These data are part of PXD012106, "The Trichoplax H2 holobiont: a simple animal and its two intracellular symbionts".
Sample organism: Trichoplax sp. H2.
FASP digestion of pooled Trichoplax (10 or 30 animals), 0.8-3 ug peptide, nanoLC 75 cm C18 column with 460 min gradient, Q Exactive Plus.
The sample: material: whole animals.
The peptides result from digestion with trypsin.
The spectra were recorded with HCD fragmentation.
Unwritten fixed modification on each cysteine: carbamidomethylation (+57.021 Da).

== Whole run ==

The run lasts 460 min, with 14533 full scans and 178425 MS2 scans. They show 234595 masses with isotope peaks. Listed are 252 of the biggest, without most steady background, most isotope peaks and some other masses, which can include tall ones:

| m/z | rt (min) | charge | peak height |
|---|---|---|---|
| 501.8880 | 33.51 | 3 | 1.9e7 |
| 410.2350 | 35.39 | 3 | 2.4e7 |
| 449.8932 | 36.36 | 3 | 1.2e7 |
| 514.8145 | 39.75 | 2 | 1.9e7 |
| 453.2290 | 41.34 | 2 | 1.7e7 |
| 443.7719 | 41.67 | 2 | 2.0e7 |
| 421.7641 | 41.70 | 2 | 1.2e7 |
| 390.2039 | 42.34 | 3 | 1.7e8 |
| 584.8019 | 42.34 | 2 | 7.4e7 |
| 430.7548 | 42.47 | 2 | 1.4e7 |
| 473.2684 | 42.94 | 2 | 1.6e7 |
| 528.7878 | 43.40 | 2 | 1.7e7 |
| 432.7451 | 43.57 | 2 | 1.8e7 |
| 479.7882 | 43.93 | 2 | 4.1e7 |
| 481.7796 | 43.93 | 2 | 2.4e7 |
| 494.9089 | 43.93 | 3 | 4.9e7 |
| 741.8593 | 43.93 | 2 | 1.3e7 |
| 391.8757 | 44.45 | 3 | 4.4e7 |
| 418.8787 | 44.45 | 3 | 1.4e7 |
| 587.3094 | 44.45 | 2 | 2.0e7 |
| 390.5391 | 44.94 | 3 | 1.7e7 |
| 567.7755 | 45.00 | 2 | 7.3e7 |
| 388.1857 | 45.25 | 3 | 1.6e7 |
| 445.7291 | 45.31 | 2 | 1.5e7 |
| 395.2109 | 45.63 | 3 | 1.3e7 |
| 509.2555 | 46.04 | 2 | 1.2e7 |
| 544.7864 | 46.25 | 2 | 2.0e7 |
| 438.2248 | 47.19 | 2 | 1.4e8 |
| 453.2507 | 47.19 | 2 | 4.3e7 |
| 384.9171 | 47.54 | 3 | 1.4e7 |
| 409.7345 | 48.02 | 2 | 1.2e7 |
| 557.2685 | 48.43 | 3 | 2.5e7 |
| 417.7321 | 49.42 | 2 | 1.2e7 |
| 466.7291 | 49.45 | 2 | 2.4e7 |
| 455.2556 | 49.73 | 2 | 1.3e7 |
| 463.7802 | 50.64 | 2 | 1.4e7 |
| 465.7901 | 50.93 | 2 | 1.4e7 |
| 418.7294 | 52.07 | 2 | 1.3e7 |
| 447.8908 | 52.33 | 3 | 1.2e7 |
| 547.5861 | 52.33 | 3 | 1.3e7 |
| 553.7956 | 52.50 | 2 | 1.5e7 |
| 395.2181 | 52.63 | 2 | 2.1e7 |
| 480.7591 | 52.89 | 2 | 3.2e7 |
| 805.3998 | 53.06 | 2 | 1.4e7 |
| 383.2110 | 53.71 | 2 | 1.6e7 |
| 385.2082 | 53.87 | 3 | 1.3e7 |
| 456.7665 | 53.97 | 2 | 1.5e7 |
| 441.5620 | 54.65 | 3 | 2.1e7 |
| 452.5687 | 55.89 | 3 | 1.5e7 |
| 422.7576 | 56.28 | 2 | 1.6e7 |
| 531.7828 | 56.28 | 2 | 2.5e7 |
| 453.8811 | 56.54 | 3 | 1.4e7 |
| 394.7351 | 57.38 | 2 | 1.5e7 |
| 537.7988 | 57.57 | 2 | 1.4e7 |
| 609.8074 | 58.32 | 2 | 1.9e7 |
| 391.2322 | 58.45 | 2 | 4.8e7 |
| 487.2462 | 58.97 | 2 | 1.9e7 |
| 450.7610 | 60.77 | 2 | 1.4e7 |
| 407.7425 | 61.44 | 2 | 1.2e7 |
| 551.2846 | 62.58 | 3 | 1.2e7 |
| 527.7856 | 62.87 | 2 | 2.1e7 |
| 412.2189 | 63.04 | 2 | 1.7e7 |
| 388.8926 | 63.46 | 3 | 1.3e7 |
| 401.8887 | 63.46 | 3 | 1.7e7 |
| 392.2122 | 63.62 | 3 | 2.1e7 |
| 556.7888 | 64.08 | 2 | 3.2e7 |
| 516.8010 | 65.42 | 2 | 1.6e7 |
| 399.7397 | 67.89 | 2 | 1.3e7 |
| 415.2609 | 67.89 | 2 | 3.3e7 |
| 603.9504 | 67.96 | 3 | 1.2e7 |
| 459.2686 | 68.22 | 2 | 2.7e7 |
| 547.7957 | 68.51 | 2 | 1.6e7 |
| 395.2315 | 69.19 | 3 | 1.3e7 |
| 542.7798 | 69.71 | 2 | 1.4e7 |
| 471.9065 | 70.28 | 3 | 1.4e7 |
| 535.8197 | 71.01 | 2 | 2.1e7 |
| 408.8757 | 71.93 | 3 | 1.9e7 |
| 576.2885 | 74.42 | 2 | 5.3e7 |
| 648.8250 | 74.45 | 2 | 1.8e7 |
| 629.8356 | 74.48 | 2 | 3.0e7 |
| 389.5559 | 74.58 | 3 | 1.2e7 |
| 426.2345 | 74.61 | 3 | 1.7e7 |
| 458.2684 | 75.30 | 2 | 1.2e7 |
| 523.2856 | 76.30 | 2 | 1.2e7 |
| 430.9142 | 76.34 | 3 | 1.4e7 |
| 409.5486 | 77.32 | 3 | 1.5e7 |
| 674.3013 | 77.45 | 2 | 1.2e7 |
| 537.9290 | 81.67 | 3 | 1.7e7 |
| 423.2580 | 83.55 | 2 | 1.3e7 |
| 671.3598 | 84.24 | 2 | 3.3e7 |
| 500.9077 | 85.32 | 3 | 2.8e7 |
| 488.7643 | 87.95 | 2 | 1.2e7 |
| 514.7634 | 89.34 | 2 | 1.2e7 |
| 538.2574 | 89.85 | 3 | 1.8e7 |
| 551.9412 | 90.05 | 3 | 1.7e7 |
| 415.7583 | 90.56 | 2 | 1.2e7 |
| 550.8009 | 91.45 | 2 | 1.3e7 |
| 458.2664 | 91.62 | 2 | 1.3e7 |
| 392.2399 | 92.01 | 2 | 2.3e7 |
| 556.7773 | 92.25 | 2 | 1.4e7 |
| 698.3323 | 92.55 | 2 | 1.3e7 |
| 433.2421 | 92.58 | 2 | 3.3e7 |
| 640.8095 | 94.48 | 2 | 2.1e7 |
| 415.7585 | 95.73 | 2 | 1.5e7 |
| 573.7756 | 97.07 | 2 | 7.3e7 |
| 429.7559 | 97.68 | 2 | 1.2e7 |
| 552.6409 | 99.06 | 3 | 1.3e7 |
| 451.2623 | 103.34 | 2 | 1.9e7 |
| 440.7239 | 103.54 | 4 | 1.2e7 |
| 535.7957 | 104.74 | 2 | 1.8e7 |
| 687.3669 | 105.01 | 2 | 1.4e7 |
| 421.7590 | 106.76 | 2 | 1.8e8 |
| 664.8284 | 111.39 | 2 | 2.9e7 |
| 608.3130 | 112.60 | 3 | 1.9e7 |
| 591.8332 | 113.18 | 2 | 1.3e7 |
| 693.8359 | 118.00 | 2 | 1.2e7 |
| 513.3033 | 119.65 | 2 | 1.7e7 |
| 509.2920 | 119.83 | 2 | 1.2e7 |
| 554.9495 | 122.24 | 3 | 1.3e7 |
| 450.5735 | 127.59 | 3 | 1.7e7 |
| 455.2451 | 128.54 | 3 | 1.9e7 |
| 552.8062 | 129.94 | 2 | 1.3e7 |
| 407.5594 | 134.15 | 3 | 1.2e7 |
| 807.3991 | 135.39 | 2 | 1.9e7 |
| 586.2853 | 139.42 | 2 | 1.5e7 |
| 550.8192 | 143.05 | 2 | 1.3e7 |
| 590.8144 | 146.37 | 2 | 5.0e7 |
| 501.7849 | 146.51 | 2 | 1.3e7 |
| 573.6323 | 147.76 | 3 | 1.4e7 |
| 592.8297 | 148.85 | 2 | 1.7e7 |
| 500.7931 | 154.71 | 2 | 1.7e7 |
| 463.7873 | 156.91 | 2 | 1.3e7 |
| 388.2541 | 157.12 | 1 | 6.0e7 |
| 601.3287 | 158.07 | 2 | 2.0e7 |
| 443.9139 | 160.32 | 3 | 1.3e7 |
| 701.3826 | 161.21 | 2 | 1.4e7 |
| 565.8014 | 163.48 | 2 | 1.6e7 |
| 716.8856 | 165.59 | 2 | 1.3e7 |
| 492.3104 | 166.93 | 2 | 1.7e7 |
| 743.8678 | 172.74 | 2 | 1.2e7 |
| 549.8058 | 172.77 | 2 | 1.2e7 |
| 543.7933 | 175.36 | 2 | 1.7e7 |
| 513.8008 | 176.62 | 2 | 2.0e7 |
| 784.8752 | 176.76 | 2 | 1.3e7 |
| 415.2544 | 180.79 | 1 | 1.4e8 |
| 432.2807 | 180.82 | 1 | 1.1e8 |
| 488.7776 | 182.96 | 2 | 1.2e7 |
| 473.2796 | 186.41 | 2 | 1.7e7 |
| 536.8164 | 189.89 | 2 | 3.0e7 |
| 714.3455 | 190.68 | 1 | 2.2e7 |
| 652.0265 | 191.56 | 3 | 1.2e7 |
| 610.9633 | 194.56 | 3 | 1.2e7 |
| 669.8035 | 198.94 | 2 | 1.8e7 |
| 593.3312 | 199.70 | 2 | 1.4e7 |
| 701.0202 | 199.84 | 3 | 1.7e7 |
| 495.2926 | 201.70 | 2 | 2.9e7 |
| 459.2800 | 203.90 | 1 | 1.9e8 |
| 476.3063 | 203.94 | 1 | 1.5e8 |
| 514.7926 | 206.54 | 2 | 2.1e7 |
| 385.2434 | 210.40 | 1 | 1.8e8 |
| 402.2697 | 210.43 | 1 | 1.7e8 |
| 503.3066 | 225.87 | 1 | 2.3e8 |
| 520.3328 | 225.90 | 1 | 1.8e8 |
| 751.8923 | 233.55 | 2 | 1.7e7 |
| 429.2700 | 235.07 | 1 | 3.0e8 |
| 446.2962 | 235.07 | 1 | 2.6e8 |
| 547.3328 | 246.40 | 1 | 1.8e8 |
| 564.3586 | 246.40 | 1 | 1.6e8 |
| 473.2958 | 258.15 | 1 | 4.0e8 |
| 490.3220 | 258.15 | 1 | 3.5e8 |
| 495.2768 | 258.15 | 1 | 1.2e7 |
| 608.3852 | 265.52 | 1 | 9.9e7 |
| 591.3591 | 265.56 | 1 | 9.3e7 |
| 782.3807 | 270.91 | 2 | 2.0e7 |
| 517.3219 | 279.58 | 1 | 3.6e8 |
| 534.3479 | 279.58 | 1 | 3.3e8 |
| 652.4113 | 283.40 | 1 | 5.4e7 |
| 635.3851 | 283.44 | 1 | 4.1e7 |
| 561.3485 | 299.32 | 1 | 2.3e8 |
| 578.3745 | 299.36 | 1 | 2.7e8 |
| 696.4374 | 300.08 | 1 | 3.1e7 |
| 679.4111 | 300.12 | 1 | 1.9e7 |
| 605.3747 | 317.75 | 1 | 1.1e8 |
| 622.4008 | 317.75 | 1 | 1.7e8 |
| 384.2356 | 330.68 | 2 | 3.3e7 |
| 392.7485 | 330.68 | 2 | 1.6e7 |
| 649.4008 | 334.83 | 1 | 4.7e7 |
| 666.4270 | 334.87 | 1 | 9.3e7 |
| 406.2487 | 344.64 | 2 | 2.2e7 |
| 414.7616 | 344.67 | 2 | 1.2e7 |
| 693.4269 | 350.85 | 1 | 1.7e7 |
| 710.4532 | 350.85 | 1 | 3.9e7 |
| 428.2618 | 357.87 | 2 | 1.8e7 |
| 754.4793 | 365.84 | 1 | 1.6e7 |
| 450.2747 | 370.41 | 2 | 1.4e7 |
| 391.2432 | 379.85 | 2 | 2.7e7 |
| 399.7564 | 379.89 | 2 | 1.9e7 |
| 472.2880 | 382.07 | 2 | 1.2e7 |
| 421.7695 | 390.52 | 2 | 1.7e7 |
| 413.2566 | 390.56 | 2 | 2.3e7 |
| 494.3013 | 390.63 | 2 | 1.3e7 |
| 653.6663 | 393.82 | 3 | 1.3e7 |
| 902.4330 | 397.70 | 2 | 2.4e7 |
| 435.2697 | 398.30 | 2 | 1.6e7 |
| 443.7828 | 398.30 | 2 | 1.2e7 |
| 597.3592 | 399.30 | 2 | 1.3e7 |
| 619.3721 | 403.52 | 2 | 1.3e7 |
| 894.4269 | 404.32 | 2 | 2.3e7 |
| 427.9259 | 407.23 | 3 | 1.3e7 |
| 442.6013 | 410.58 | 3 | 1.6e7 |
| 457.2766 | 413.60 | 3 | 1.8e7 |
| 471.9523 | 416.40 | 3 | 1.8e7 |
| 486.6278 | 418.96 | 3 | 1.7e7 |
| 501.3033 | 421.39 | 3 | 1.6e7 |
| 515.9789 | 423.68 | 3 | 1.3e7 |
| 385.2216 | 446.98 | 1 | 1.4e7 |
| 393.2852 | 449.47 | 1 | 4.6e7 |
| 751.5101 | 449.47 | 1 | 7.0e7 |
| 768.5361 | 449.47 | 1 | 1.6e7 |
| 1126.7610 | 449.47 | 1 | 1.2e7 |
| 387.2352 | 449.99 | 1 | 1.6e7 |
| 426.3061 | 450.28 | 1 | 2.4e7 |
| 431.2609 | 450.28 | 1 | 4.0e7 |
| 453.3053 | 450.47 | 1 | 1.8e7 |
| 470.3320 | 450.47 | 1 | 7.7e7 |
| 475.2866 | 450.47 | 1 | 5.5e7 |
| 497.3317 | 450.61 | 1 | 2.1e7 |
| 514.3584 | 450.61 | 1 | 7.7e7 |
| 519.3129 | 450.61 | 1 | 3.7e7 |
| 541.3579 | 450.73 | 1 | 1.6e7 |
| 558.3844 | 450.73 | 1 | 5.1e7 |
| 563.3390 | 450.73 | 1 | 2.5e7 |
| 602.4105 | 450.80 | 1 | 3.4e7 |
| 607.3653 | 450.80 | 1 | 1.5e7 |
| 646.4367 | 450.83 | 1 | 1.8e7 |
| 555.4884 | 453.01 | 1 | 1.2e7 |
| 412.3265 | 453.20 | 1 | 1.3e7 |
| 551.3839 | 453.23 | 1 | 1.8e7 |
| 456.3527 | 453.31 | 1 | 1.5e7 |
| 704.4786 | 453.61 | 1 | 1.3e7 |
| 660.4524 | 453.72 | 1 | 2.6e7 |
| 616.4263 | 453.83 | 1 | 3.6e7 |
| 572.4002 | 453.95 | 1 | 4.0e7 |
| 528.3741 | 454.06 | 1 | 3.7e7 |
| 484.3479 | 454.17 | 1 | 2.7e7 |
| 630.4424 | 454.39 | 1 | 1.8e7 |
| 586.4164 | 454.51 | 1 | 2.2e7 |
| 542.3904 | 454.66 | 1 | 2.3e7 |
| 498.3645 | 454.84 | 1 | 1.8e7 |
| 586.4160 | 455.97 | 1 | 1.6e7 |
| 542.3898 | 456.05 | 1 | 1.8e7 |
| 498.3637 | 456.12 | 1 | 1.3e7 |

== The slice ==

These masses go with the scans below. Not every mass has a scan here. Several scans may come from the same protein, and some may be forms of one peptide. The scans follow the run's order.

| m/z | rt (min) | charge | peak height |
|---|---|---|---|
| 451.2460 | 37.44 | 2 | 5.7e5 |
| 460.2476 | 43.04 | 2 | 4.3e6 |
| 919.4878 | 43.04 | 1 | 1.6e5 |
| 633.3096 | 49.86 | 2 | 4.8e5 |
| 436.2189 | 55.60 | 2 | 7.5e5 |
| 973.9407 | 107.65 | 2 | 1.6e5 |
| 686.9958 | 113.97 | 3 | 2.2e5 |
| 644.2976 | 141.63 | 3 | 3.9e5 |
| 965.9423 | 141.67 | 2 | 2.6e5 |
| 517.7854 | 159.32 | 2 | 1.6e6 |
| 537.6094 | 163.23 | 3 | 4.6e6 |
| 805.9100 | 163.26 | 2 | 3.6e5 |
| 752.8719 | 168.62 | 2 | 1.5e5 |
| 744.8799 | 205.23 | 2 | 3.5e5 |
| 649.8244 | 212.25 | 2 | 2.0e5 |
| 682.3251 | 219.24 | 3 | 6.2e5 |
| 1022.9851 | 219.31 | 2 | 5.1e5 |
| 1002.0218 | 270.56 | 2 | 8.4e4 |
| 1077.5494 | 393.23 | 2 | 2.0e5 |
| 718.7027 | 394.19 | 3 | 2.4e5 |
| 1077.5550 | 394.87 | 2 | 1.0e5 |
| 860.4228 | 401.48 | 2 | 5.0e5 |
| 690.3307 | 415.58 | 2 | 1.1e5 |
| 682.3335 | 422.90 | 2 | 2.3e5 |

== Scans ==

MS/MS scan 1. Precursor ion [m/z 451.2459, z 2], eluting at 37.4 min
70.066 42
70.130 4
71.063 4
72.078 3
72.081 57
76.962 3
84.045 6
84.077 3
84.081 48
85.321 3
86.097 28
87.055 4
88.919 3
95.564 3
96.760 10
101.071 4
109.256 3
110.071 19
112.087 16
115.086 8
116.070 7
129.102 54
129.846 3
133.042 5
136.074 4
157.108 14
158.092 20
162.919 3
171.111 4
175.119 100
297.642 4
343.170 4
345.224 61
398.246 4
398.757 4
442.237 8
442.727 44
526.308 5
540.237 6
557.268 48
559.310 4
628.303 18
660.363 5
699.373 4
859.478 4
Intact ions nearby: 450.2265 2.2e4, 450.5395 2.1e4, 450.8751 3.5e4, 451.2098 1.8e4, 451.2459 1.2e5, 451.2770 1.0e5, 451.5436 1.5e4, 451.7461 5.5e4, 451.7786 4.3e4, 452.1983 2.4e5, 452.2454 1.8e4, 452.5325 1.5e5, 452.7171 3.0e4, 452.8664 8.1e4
Identified fragments: {"imm(V)": 72.081, "imm(E-H2O)": 84.045, "imm(R-NH3)": 112.087, "y1-H2O": 157.108, "y1-NH3": 158.092, "AV internal": 171.111, "y1": 175.119, "b3": 343.170, "y3": 345.224, "b4": 442.237, "precursor-NH3++": 442.727, "b5-NH3": 540.237, "b5": 557.268, "y5": 559.310, "b6": 628.303}
Best match: RGEVDAVR 0.98
Source protein: Uncharacterized protein (TRIADDRAFT_21132, B3RNY6, Trichoplax adhaerens)

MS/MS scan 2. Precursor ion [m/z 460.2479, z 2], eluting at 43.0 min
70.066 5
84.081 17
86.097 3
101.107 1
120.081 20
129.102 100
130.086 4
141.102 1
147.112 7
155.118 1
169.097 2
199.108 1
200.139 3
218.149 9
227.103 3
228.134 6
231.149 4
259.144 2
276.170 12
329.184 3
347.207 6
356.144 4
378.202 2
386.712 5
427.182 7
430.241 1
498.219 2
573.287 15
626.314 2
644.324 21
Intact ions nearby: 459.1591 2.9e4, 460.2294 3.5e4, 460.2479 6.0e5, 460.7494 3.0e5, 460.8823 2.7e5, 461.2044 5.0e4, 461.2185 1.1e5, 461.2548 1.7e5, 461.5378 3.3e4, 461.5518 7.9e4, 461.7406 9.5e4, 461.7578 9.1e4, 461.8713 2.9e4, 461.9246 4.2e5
Identified fragments: {"imm(P)": 70.066, "imm(K-NH3)": 84.081, "imm(K)": 101.107, "imm(F)": 120.081, "y1-H2O": 129.102, "y1-NH3": 130.086, "AP-CO internal": 141.102, "y1": 147.112, "AP internal": 169.097, "PE-CO internal": 199.108, "y2-H2O": 200.139, "y2": 218.149, "PE internal": 227.103, "b2-NH3": 259.144, "b2": 276.170, "y3-H2O": 329.184, "b3": 347.207, "PEE internal": 356.144, "y7-NH3++": 378.202, "y7++": 386.712, "APEE internal": 427.182, "y5": 573.287, "y6-H2O": 626.314, "y6": 644.324}
Best match: FKAPEEAK 0.99
Source protein: NAC-A/B domain-containing protein (TRIADDRAFT_38286, B3S8H1, Trichoplax adhaerens)

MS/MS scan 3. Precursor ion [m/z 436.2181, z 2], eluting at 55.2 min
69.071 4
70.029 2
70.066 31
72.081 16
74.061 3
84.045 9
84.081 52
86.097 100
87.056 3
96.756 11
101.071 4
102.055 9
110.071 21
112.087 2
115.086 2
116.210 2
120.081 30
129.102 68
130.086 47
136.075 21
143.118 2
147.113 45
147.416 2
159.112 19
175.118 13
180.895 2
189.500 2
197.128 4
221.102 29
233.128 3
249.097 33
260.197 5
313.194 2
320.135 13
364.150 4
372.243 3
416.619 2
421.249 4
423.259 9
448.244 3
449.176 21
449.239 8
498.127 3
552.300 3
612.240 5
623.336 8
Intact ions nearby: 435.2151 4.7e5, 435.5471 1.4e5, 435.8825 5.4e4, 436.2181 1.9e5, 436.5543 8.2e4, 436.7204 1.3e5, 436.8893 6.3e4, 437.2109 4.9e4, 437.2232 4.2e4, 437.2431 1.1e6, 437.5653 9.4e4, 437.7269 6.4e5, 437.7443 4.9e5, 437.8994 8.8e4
Identified fragments: {"a1": 84.045, "imm(K-NH3)": 84.081, "imm(L/I)": 86.097, "imm(Q)": 101.071, "imm(E)": 102.055, "imm(H)": 110.071, "y1-H2O": 129.102, "y1-NH3": 130.086, "imm(Y)": 136.075, "y1": 147.113, "a2": 221.102, "b2": 249.097, "y2": 260.197, "b3": 320.135, "AEY internal": 364.150, "y3": 423.259, "b4": 449.176, "y4": 552.300, "b5": 612.240, "y5": 623.336}
Best match: [Gln->pyro-Glu]-QHAEYIK 0.99
Source protein: Uncharacterized protein (TRIADDRAFT_21132, B3RNY6, Trichoplax adhaerens)

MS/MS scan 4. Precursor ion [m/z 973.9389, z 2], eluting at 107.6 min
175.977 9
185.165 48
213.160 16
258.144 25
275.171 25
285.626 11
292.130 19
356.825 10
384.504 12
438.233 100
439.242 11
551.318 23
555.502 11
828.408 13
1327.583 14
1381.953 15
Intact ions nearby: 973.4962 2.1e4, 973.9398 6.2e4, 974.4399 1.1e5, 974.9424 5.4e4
Identified fragments: {"a2": 185.165, "b2": 213.160, "y2-NH3": 258.144, "y2": 275.171, "YQ internal": 292.130, "y3": 438.233, "y4": 551.318, "y10-NH3": 1327.583}
Best match: VIENM[Oxidation]QNNCNYIYQK 0.90
Source protein: Uncharacterized protein (TRIADDRAFT_21132, B3RNY6, Trichoplax adhaerens)

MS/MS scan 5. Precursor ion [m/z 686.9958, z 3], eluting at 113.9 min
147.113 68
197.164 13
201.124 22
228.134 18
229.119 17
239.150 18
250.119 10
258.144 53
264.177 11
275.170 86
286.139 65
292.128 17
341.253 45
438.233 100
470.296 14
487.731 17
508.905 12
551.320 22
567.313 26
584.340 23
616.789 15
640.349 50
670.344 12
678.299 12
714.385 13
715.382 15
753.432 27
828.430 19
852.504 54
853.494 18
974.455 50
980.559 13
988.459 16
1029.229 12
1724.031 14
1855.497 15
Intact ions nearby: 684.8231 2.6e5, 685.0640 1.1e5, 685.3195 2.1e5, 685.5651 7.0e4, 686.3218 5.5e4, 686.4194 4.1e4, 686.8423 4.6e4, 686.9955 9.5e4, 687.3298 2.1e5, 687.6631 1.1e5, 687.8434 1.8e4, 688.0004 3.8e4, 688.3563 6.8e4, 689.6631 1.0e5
Relative to scan 4, the neutral mass is about 112.10 Da heavier. Shared peaks include scan 4's y2, y3 and y4.
Identified fragments: {"y1": 147.113, "y2-NH3": 258.144, "y2": 275.170, "YQ internal": 292.128, "b3": 341.253, "y3": 438.233, "b4": 470.296, "y4": 551.320, "b5-NH3": 567.313, "b5": 584.340, "y5": 714.385, "b6": 715.382, "y6": 828.430, "y7": 988.459}
Best match: KVIENMQNNCNYIYQK 0.99
Source protein: Uncharacterized protein (TRIADDRAFT_21132, B3RNY6, Trichoplax adhaerens)

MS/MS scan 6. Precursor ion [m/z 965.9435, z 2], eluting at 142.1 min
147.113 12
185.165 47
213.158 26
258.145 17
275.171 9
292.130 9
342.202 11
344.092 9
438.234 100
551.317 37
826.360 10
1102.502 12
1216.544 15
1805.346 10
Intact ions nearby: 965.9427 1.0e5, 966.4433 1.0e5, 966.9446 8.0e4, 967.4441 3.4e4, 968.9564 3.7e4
Relative to scan 4, this peptide measures about 15.99 Da lighter. Shared peaks include that scan's b2, y2, y3 and y4.
Identified fragments: {"y1": 147.113, "a2": 185.165, "b2": 213.158, "y2-NH3": 258.145, "y2": 275.171, "YQ internal": 292.130, "b3": 342.202, "y3": 438.234, "y4": 551.317, "y8": 1102.502, "y9": 1216.544}
Best match: VIENMQNNCNYIYQK 0.99
Source protein: Uncharacterized protein (TRIADDRAFT_21132, B3RNY6, Trichoplax adhaerens)

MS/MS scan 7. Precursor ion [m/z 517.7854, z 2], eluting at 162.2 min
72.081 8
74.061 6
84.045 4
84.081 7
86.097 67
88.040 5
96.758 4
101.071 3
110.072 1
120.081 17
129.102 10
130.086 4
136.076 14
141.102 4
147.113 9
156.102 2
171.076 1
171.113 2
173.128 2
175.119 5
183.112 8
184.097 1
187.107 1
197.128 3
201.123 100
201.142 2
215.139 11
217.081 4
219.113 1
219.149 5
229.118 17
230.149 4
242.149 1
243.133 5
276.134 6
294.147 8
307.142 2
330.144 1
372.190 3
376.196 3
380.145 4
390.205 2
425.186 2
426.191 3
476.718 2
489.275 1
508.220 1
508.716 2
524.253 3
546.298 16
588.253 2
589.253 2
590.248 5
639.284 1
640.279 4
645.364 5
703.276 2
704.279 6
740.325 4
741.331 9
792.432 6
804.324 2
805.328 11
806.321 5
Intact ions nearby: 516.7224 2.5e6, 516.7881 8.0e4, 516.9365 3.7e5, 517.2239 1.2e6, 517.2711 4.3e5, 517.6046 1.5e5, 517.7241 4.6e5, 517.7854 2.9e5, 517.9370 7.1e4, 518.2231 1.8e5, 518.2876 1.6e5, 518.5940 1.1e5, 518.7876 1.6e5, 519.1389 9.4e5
Identified fragments: {"imm(V)": 72.081, "imm(E-H2O)": 84.045, "imm(L/I)": 86.097, "imm(F)": 120.081, "y1": 175.119, "a2": 215.139, "b2": 243.133, "b3-H2O": 372.190, "y3": 376.196, "b3": 390.205, "b4": 489.275, "b5": 546.298, "y6": 645.364, "y7": 792.432}
Best match: EIFVGISNR 0.99
Source protein: Uncharacterized protein (TRIADDRAFT_21132, B3RNY6, Trichoplax adhaerens)

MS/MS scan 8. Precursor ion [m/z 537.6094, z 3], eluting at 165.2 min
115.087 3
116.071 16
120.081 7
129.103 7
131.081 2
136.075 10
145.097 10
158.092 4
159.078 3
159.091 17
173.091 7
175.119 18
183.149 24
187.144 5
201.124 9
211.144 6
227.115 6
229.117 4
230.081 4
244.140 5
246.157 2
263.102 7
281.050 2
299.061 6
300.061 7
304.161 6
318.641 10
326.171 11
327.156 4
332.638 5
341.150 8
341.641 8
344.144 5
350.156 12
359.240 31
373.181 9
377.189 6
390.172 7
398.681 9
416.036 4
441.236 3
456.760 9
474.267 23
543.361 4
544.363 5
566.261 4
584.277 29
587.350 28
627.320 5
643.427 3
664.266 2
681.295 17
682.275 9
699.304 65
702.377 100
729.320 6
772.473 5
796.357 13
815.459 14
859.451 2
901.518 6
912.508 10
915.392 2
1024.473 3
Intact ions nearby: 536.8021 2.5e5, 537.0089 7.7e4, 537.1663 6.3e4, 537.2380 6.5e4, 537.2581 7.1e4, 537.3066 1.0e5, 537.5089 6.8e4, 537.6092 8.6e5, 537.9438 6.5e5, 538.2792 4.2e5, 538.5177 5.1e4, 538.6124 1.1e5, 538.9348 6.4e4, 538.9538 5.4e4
Identified fragments: {"y1-NH3": 158.092, "y1": 175.119, "PI-CO internal": 183.149, "ID-CO internal": 201.124, "PI internal": 211.144, "b2-NH3": 227.115, "ID internal": 229.117, "b2": 244.140, "y2": 246.157, "DPI internal": 326.171, "b6-H2O++": 341.150, "b6-NH3++": 341.641, "DID internal": 344.144, "b6++": 350.156, "y3": 359.240, "b3": 373.181, "b7-NH3++": 390.172, "b7++": 398.681, "y8++": 456.760, "y4": 474.267, "b5-H2O": 566.261, "b5": 584.277, "y5": 587.350, "b6-H2O": 681.295, "b6-NH3": 682.275, "b6": 699.304, "y6": 702.377, "b7": 796.357, "y7": 815.459, "y8": 912.508, "b9": 1024.473}
Best match: SREPNDPIDIDLAR 0.99
Source protein: Uncharacterized protein (TRIADDRAFT_21132, B3RNY6, Trichoplax adhaerens)

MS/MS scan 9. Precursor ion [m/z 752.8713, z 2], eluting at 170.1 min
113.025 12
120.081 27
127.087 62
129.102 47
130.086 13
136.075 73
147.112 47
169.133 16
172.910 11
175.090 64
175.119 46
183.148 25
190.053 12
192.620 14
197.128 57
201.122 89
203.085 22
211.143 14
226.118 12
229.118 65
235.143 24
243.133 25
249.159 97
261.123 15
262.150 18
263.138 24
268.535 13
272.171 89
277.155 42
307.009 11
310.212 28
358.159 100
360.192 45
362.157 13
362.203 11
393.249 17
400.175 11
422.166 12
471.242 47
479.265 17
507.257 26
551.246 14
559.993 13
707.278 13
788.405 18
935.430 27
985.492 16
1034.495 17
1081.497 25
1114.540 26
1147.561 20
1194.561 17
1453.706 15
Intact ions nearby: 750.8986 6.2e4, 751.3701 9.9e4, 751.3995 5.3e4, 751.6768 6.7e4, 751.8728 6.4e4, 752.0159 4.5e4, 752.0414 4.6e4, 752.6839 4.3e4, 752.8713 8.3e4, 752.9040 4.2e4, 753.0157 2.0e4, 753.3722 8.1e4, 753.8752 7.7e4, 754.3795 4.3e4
Identified fragments: {"y1": 175.119, "a2": 201.122, "b2": 229.118, "y2": 262.150, "b3": 358.159, "LVM[Oxidation] internal": 360.192, "b4": 471.242, "y7": 788.405, "y8": 935.430, "y9": 1034.495}
Best match: DIELVM[Oxidation]NQANVSR 0.99
Source protein: NAC-A/B domain-containing protein (TRIADDRAFT_38286, B3S8H1, Trichoplax adhaerens)

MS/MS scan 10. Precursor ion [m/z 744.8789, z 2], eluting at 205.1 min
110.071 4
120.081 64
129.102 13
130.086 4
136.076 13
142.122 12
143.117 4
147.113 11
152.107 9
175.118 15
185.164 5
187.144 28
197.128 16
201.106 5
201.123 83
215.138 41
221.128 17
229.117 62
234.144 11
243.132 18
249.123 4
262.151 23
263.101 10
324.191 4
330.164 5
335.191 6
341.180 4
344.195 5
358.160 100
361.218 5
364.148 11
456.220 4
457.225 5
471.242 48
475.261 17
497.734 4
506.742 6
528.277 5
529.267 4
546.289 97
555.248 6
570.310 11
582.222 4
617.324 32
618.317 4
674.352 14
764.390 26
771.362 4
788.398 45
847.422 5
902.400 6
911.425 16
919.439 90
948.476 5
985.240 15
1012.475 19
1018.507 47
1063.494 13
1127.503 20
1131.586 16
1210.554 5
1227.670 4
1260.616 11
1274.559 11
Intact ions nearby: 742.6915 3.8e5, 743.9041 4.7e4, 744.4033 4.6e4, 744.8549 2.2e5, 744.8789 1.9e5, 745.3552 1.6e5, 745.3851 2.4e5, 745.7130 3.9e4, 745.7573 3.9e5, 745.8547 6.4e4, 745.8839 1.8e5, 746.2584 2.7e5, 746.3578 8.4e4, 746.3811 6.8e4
Compared with scan 9, this peptide measures about 15.98 Da lighter. Shared peaks include that scan's b2, b3, b4, y1, y2 and y7. Shifted by that mass: scan 9's y8 to 919.439, y9 to 1018.507.
Identified fragments: {"y1": 175.118, "a2": 201.123, "b2": 229.117, "IE internal": 243.132, "y2": 262.151, "a3": 330.164, "y3-NH3": 344.195, "b3": 358.160, "y3": 361.218, "b4": 471.242, "y4": 475.261, "y5-NH3": 529.267, "b5": 570.310, "y6": 674.352, "y7": 788.398, "y8": 919.439, "y9": 1018.507, "y10": 1131.586}
Best match: DIELVMNQANVSR 0.99
Source protein: NAC-A/B domain-containing protein (TRIADDRAFT_38286, B3S8H1, Trichoplax adhaerens)
Probable second peptide in the scan: LTFDTM[Oxidation]FAPNTSK/2 at m/z 744.85, with y1 147.113, b2 215.138, y2 234.144, y3 335.191, y5 546.289, y6 617.324, y7 764.390, y8 911.425, y9 1012.475, y10 1127.503, y11 1274.559

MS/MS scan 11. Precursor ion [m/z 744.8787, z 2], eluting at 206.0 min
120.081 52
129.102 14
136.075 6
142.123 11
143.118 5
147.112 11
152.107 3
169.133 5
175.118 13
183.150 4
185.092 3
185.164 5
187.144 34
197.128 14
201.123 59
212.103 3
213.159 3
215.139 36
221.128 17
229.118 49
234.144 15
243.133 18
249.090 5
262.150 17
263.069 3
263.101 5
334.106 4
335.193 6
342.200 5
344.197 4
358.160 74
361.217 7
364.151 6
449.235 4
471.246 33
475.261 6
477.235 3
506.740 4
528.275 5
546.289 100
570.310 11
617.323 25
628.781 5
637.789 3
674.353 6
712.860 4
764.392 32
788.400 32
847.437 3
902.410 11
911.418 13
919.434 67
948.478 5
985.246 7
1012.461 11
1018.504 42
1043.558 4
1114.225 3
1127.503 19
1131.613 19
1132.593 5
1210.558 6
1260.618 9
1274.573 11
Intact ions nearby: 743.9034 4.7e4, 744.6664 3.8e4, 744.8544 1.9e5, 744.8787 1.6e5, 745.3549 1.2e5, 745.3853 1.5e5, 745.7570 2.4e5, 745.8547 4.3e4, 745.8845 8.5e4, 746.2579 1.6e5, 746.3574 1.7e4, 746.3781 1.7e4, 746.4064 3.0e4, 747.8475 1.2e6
Same precursor as scan 10. The peaks in common include that scan's y1, y2, y3, y4, y6, y7, y8 and y9.
Identified fragments: {"y1": 175.118, "LV-CO internal": 185.164, "a2": 201.123, "LV internal": 213.159, "b2": 229.118, "IE internal": 243.133, "y2": 262.150, "ELV internal": 342.200, "y3-NH3": 344.197, "b3": 358.160, "y3": 361.217, "b4": 471.246, "y4": 475.261, "y5": 546.289, "b5": 570.310, "y6": 674.353, "y7": 788.400, "y8-NH3": 902.410, "y8": 919.434, "y9": 1018.504, "b11-NH3": 1210.558, "y11": 1260.618}
Best match: DIELVMNQANVSR 0.99
Source protein: NAC-A/B domain-containing protein (TRIADDRAFT_38286, B3S8H1, Trichoplax adhaerens)
Probable second peptide in the scan: LTFDTM[Oxidation]FAPNTSK/2 at m/z 744.85, with y1 147.112, b2 215.139, y2 234.144, y3 335.193, y4 449.235, b4 477.235, y6 617.323, y7 764.392, y10 1127.503, y11 1274.573

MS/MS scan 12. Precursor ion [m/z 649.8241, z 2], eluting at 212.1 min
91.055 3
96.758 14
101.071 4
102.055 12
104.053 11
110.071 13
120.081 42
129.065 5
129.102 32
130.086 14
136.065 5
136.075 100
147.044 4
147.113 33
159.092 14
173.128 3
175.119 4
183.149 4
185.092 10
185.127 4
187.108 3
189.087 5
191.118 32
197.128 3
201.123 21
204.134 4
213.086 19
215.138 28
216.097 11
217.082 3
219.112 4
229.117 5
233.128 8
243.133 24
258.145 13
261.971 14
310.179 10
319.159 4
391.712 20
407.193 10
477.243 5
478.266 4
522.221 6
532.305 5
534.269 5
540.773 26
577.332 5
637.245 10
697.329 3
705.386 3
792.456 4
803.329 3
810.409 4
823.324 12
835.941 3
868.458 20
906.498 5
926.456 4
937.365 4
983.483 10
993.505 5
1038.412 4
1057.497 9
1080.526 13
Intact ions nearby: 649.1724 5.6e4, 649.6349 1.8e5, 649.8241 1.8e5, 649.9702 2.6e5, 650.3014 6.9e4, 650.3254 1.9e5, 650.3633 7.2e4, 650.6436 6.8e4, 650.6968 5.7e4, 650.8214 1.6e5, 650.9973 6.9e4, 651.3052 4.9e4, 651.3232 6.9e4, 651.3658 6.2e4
Identified fragments: {"imm(Q)": 101.071, "imm(M)": 104.053, "imm(F)": 120.081, "y1-H2O": 129.102, "y1-NH3": 130.086, "imm(Y)": 136.075, "y1": 147.113, "PD-CO internal": 185.092, "VS internal": 187.108, "a2": 191.118, "PD internal": 213.086, "b2": 219.112, "y4": 478.266, "y9++": 540.773, "y5": 577.332, "y6": 705.386, "y7": 868.458, "y8": 983.483, "y9": 1080.526}
Best match: AFPDYQVSMIK 0.99
Source protein: Uncharacterized protein (TRIADDRAFT_21132, B3RNY6, Trichoplax adhaerens)

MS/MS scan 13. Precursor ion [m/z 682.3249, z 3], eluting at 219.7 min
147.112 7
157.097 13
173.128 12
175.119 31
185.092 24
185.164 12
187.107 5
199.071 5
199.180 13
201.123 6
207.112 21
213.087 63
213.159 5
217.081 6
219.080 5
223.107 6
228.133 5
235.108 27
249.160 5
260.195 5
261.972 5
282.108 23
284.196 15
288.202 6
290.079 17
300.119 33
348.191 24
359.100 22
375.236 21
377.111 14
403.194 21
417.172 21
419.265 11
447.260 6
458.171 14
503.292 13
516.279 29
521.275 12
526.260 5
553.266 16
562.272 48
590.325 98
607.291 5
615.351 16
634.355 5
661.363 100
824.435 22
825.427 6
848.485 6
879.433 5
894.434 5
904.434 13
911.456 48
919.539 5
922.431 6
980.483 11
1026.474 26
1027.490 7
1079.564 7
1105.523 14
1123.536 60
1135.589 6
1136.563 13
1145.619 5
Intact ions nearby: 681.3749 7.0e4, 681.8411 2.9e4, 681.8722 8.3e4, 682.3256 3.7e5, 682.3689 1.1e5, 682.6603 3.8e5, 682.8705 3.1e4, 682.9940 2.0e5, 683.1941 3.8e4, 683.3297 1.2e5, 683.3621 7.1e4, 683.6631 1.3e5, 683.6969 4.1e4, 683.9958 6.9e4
Identified fragments: {"SL-CO internal": 173.128, "y1": 175.119, "PD-CO internal": 185.092, "LV-CO internal": 185.164, "SV internal": 187.107, "ES-H2O internal": 199.071, "SL internal": 201.123, "a2": 207.112, "PD internal": 213.087, "LV internal": 213.159, "ES internal": 217.081, "b2": 235.108, "PDS-H2O internal": 282.108, "ALV internal": 284.196, "y2": 288.202, "CE internal": 290.079, "PDS internal": 300.119, "b3": 348.191, "CES-H2O internal": 359.100, "y3": 375.236, "CES internal": 377.111, "a4": 419.265, "b4": 447.260, "y4": 503.292, "y10-H2O++": 553.266, "y10++": 562.272, "y5": 590.325, "b5": 607.291, "y6": 661.363, "y8-NH3": 894.434, "y8": 911.456, "b8": 922.431, "y9": 1026.474, "y10-H2O": 1105.523, "y10": 1123.536}
Best match: YALVCESVPDSYASQSLR 0.99
Source protein: Uncharacterized protein (TRIADDRAFT_21132, B3RNY6, Trichoplax adhaerens)

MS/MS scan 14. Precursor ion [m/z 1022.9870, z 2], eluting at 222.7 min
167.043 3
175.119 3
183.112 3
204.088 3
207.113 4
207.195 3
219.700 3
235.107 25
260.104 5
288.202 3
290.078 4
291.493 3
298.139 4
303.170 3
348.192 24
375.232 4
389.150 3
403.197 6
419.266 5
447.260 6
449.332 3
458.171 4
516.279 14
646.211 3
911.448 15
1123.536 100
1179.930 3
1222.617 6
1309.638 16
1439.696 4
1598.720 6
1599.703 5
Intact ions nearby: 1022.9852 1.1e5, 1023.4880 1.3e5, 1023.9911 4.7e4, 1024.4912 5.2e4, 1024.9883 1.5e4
The same neutral mass as scan 13, at another charge, but 3 min later. The peaks in common include scan 13's b2, b3, b4, y1, y2, y3 and y10.
Identified fragments: {"y1": 175.119, "a2": 207.113, "b2": 235.107, "VC internal": 260.104, "y2": 288.202, "CE internal": 290.078, "b3": 348.192, "y3": 375.232, "VCE internal": 389.150, "a4": 419.266, "b4": 447.260, "y10": 1123.536, "y12": 1309.638, "y14": 1598.720}
Best match: YALVCESVPDSYASQSLR 0.99
Source protein: Uncharacterized protein (TRIADDRAFT_21132, B3RNY6, Trichoplax adhaerens)

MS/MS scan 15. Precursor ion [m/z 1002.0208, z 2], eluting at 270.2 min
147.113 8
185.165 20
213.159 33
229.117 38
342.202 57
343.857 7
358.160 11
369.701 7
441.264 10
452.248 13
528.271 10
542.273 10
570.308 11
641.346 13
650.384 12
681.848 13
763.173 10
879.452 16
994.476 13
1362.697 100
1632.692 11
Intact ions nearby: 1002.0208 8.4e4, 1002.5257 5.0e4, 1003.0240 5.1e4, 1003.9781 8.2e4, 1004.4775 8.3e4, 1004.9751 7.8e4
Identified fragments: {"y1": 147.113, "a2": 185.165, "b2": 213.159, "VE internal": 229.117, "b3": 342.202, "EVE internal": 358.160, "b4": 441.264, "y4": 452.248, "b5": 570.308, "b6": 641.346, "y6": 650.384, "y14++": 681.848, "y9": 879.452, "y10": 994.476, "y14": 1362.697}
Best match: IVEVEAPGTLDGGDVVFTGK 0.99
Source protein: Uncharacterized protein (TRIADDRAFT_21132, B3RNY6, Trichoplax adhaerens)

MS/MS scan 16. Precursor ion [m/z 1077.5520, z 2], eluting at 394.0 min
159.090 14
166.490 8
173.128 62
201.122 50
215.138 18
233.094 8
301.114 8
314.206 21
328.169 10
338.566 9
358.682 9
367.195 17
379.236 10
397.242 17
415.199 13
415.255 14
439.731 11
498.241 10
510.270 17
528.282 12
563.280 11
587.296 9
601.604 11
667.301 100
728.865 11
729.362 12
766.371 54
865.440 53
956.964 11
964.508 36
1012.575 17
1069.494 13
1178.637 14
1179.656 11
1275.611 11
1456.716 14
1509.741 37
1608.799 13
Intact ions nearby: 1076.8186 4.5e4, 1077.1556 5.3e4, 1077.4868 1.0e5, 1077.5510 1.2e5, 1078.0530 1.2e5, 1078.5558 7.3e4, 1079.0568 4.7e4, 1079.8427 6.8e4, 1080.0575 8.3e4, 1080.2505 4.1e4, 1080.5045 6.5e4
Identified fragments: {"a2": 173.128, "b2": 201.122, "LT internal": 215.138, "TM internal": 233.094, "GNE internal": 301.114, "b3": 314.206, "y3": 367.195, "b4-H2O": 397.242, "b4": 415.255, "b5-H2O": 528.282, "y6": 667.301, "y7": 766.371, "y8": 865.440, "y9": 964.508, "y11": 1178.637, "y14": 1509.741, "y15": 1608.799}
Best match: SILTMVDSETLVVVGNEYGK 0.99
Source protein: Uncharacterized protein (TRIADDRAFT_21132, B3RNY6, Trichoplax adhaerens)

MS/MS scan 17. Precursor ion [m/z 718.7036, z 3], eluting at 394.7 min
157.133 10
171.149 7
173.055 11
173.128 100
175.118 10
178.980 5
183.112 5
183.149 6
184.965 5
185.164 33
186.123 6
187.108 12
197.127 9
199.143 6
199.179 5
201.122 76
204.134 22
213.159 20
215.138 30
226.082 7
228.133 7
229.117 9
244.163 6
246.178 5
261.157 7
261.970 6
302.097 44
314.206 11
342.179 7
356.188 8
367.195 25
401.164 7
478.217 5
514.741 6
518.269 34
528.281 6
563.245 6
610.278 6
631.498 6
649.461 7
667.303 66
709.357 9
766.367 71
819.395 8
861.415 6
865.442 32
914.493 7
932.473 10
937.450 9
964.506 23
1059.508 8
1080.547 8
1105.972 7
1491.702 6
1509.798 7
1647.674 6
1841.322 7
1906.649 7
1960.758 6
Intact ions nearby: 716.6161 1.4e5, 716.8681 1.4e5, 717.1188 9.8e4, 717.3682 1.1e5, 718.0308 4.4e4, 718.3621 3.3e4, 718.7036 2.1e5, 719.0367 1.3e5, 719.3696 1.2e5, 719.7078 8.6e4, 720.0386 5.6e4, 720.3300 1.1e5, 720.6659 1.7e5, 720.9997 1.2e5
Same neutral mass as scan 16, in a different charge state. The peaks in common include that scan's b2, b3, y3, y6, y7, y8 and y9.
Identified fragments: {"VV-CO internal": 171.149, "a2": 173.128, "b2-H2O": 183.112, "LV-CO internal": 185.164, "y2-H2O": 186.123, "y2-NH3": 187.108, "LT-H2O internal": 197.127, "VV internal": 199.143, "b2": 201.122, "y2": 204.134, "LV internal": 213.159, "LT internal": 215.138, "b3": 314.206, "y3": 367.195, "b5-H2O": 528.281, "y5": 610.278, "y6": 667.303, "y7": 766.367, "y16-H2O++": 861.415, "y8": 865.442, "y9": 964.506, "b10-H2O": 1059.508}
Best match: SILTMVDSETLVVVGNEYGK 0.90
Source protein: Uncharacterized protein (TRIADDRAFT_21132, B3RNY6, Trichoplax adhaerens)

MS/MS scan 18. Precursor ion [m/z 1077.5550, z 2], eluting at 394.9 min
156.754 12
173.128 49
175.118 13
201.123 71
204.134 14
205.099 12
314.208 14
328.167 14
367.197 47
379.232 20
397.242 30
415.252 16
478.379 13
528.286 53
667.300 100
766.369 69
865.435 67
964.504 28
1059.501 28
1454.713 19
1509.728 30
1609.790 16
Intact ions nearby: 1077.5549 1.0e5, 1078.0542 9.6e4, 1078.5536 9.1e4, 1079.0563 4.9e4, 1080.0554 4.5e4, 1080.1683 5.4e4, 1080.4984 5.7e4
Same precursor as scan 16. Shared peaks include scan 16's b3, b4, y3, y6, y7, y8, y9 and y14.
Identified fragments: {"a2": 173.128, "b2": 201.123, "y2": 204.134, "b3": 314.208, "y3": 367.197, "b4-H2O": 397.242, "b4": 415.252, "b5-H2O": 528.286, "y6": 667.300, "y7": 766.369, "y8": 865.435, "y9": 964.504, "b10-H2O": 1059.501, "y14": 1509.728}
Best match: SILTMVDSETLVVVGNEYGK 0.99
Source protein: Uncharacterized protein (TRIADDRAFT_21132, B3RNY6, Trichoplax adhaerens)

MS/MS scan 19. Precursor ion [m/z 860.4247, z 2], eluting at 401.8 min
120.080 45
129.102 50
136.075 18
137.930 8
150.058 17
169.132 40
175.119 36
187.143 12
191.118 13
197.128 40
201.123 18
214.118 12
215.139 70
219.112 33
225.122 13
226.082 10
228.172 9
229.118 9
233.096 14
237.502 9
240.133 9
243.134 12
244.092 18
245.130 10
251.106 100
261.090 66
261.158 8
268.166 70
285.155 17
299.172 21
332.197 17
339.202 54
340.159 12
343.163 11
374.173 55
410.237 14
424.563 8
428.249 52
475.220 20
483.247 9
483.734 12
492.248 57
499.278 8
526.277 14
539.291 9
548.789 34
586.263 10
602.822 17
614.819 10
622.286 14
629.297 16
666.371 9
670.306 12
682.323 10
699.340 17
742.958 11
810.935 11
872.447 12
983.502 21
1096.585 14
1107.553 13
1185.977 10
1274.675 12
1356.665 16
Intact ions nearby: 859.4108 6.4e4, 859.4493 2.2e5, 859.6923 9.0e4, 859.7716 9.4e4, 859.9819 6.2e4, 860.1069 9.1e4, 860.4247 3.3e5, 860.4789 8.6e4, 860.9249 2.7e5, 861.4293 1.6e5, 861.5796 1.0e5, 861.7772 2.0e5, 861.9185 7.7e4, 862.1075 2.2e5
Identified fragments: {"y1": 150.058, "y2-H2O": 233.096, "y2": 251.106, "VNA internal": 285.155, "NAI internal": 299.172, "b3-NH3": 340.159, "NDI internal": 343.163, "IME internal": 374.173, "y4-H2O": 475.220, "b9-H2O++": 483.247, "b9-NH3++": 483.734, "b9++": 492.248, "b10++": 548.789, "b5": 586.263, "b12-NH3++": 670.306, "b6-NH3": 682.323, "b6": 699.340, "b9": 983.502, "b10": 1096.585, "b12": 1356.665}
Best match: NNKNDIVNAIMELTM 0.99
Source protein: NAC-A/B domain-containing protein (TRIADDRAFT_38286, B3S8H1, Trichoplax adhaerens)

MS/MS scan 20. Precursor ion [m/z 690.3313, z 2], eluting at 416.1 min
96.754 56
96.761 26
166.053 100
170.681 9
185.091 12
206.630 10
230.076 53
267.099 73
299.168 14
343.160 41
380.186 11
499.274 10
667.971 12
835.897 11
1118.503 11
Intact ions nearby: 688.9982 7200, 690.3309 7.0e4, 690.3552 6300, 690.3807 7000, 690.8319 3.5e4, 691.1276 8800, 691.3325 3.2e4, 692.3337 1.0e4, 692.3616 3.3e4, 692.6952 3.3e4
Identified fragments: {"y1": 166.053, "b2": 230.076, "y2": 267.099, "NAI internal": 299.168, "b3": 343.160, "y3": 380.186}
Best match: NDIVNAIMELTM[Oxidation] 0.90
Source protein: NAC-A/B domain-containing protein (TRIADDRAFT_38286, B3S8H1, Trichoplax adhaerens)

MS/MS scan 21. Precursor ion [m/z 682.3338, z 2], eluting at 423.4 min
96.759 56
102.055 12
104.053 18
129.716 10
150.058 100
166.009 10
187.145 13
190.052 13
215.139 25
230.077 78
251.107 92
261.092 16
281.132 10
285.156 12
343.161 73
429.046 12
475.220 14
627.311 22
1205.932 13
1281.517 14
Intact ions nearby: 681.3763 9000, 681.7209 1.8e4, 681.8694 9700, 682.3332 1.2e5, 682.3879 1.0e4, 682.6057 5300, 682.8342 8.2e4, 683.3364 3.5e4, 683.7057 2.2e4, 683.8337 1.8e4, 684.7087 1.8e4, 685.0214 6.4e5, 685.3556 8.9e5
Compared with scan 20, the neutral mass is about 16.00 Da lighter. Shared peaks include that scan's b2 and b3. Shifted by that mass: scan 20's y1 to 150.058, y2 to 251.107.
Identified fragments: {"imm(E)": 102.055, "imm(M)": 104.053, "y1": 150.058, "LT-CO internal": 187.145, "LT internal": 215.139, "b2": 230.077, "y2": 251.107, "ME internal": 261.092, "VNA internal": 285.156, "b3": 343.161, "y4-H2O": 475.220, "b6": 627.311}
Best match: NDIVNAIMELTM 0.90
Source protein: NAC-A/B domain-containing protein (TRIADDRAFT_38286, B3S8H1, Trichoplax adhaerens)

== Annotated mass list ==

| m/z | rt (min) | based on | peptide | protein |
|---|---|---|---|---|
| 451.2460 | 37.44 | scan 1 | RGEVDAVR | Uncharacterized protein (B3RNY6) |
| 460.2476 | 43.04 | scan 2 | FKAPEEAK | NAC-A/B domain-containing protein (B3S8H1) |
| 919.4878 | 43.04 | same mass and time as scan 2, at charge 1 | FKAPEEAK | NAC-A/B domain-containing protein (B3S8H1) |
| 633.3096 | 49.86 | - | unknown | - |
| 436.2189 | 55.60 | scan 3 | [Gln->pyro-Glu]-QHAEYIK | Uncharacterized protein (B3RNY6) |
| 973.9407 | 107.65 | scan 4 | VIENM[Oxidation]QNNCNYIYQK | Uncharacterized protein (B3RNY6) |
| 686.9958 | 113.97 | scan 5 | KVIENMQNNCNYIYQK | Uncharacterized protein (B3RNY6) |
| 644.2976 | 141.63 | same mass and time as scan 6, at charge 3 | VIENMQNNCNYIYQK | Uncharacterized protein (B3RNY6) |
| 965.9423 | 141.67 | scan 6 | VIENMQNNCNYIYQK | Uncharacterized protein (B3RNY6) |
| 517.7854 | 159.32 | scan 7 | EIFVGISNR | Uncharacterized protein (B3RNY6) |
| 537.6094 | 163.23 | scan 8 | SREPNDPIDIDLAR | Uncharacterized protein (B3RNY6) |
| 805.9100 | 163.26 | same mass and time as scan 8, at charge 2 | SREPNDPIDIDLAR | Uncharacterized protein (B3RNY6) |
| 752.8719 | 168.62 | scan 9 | DIELVM[Oxidation]NQANVSR | NAC-A/B domain-containing protein (B3S8H1) |
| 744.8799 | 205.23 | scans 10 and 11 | DIELVMNQANVSR | NAC-A/B domain-containing protein (B3S8H1) |
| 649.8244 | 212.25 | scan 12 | AFPDYQVSMIK | Uncharacterized protein (B3RNY6) |
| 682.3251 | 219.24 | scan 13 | YALVCESVPDSYASQSLR | Uncharacterized protein (B3RNY6) |
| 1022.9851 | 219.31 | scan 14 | YALVCESVPDSYASQSLR | Uncharacterized protein (B3RNY6) |
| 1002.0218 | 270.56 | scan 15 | IVEVEAPGTLDGGDVVFTGK | Uncharacterized protein (B3RNY6) |
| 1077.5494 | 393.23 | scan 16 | SILTMVDSETLVVVGNEYGK | Uncharacterized protein (B3RNY6) |
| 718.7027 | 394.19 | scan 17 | SILTMVDSETLVVVGNEYGK | Uncharacterized protein (B3RNY6) |
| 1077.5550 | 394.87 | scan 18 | SILTMVDSETLVVVGNEYGK | Uncharacterized protein (B3RNY6) |
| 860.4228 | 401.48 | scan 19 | NNKNDIVNAIMELTM | NAC-A/B domain-containing protein (B3S8H1) |
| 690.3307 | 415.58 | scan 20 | NDIVNAIMELTM[Oxidation] | NAC-A/B domain-containing protein (B3S8H1) |
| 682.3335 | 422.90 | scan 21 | NDIVNAIMELTM | NAC-A/B domain-containing protein (B3S8H1) |

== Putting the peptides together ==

- Scans 1, 3, 4, 5, 6, 7, 8, 12, 13, 14, 15, 16, 17 and 18: 10 peptides of Uncharacterized protein (TRIADDRAFT_21132, B3RNY6, Trichoplax adhaerens). These scans cover residues 10-41, 43-49, 95-102, 112-140, 152-162 and 171-206 of its 268 residues.
- Scans 2, 9, 10, 11, 19, 20 and 21: 4 peptides of NAC-A/B domain-containing protein (TRIADDRAFT_38286, B3S8H1, Trichoplax adhaerens). These scans cover residues 129-136, 169-181 and 190-204 of its 204 residues.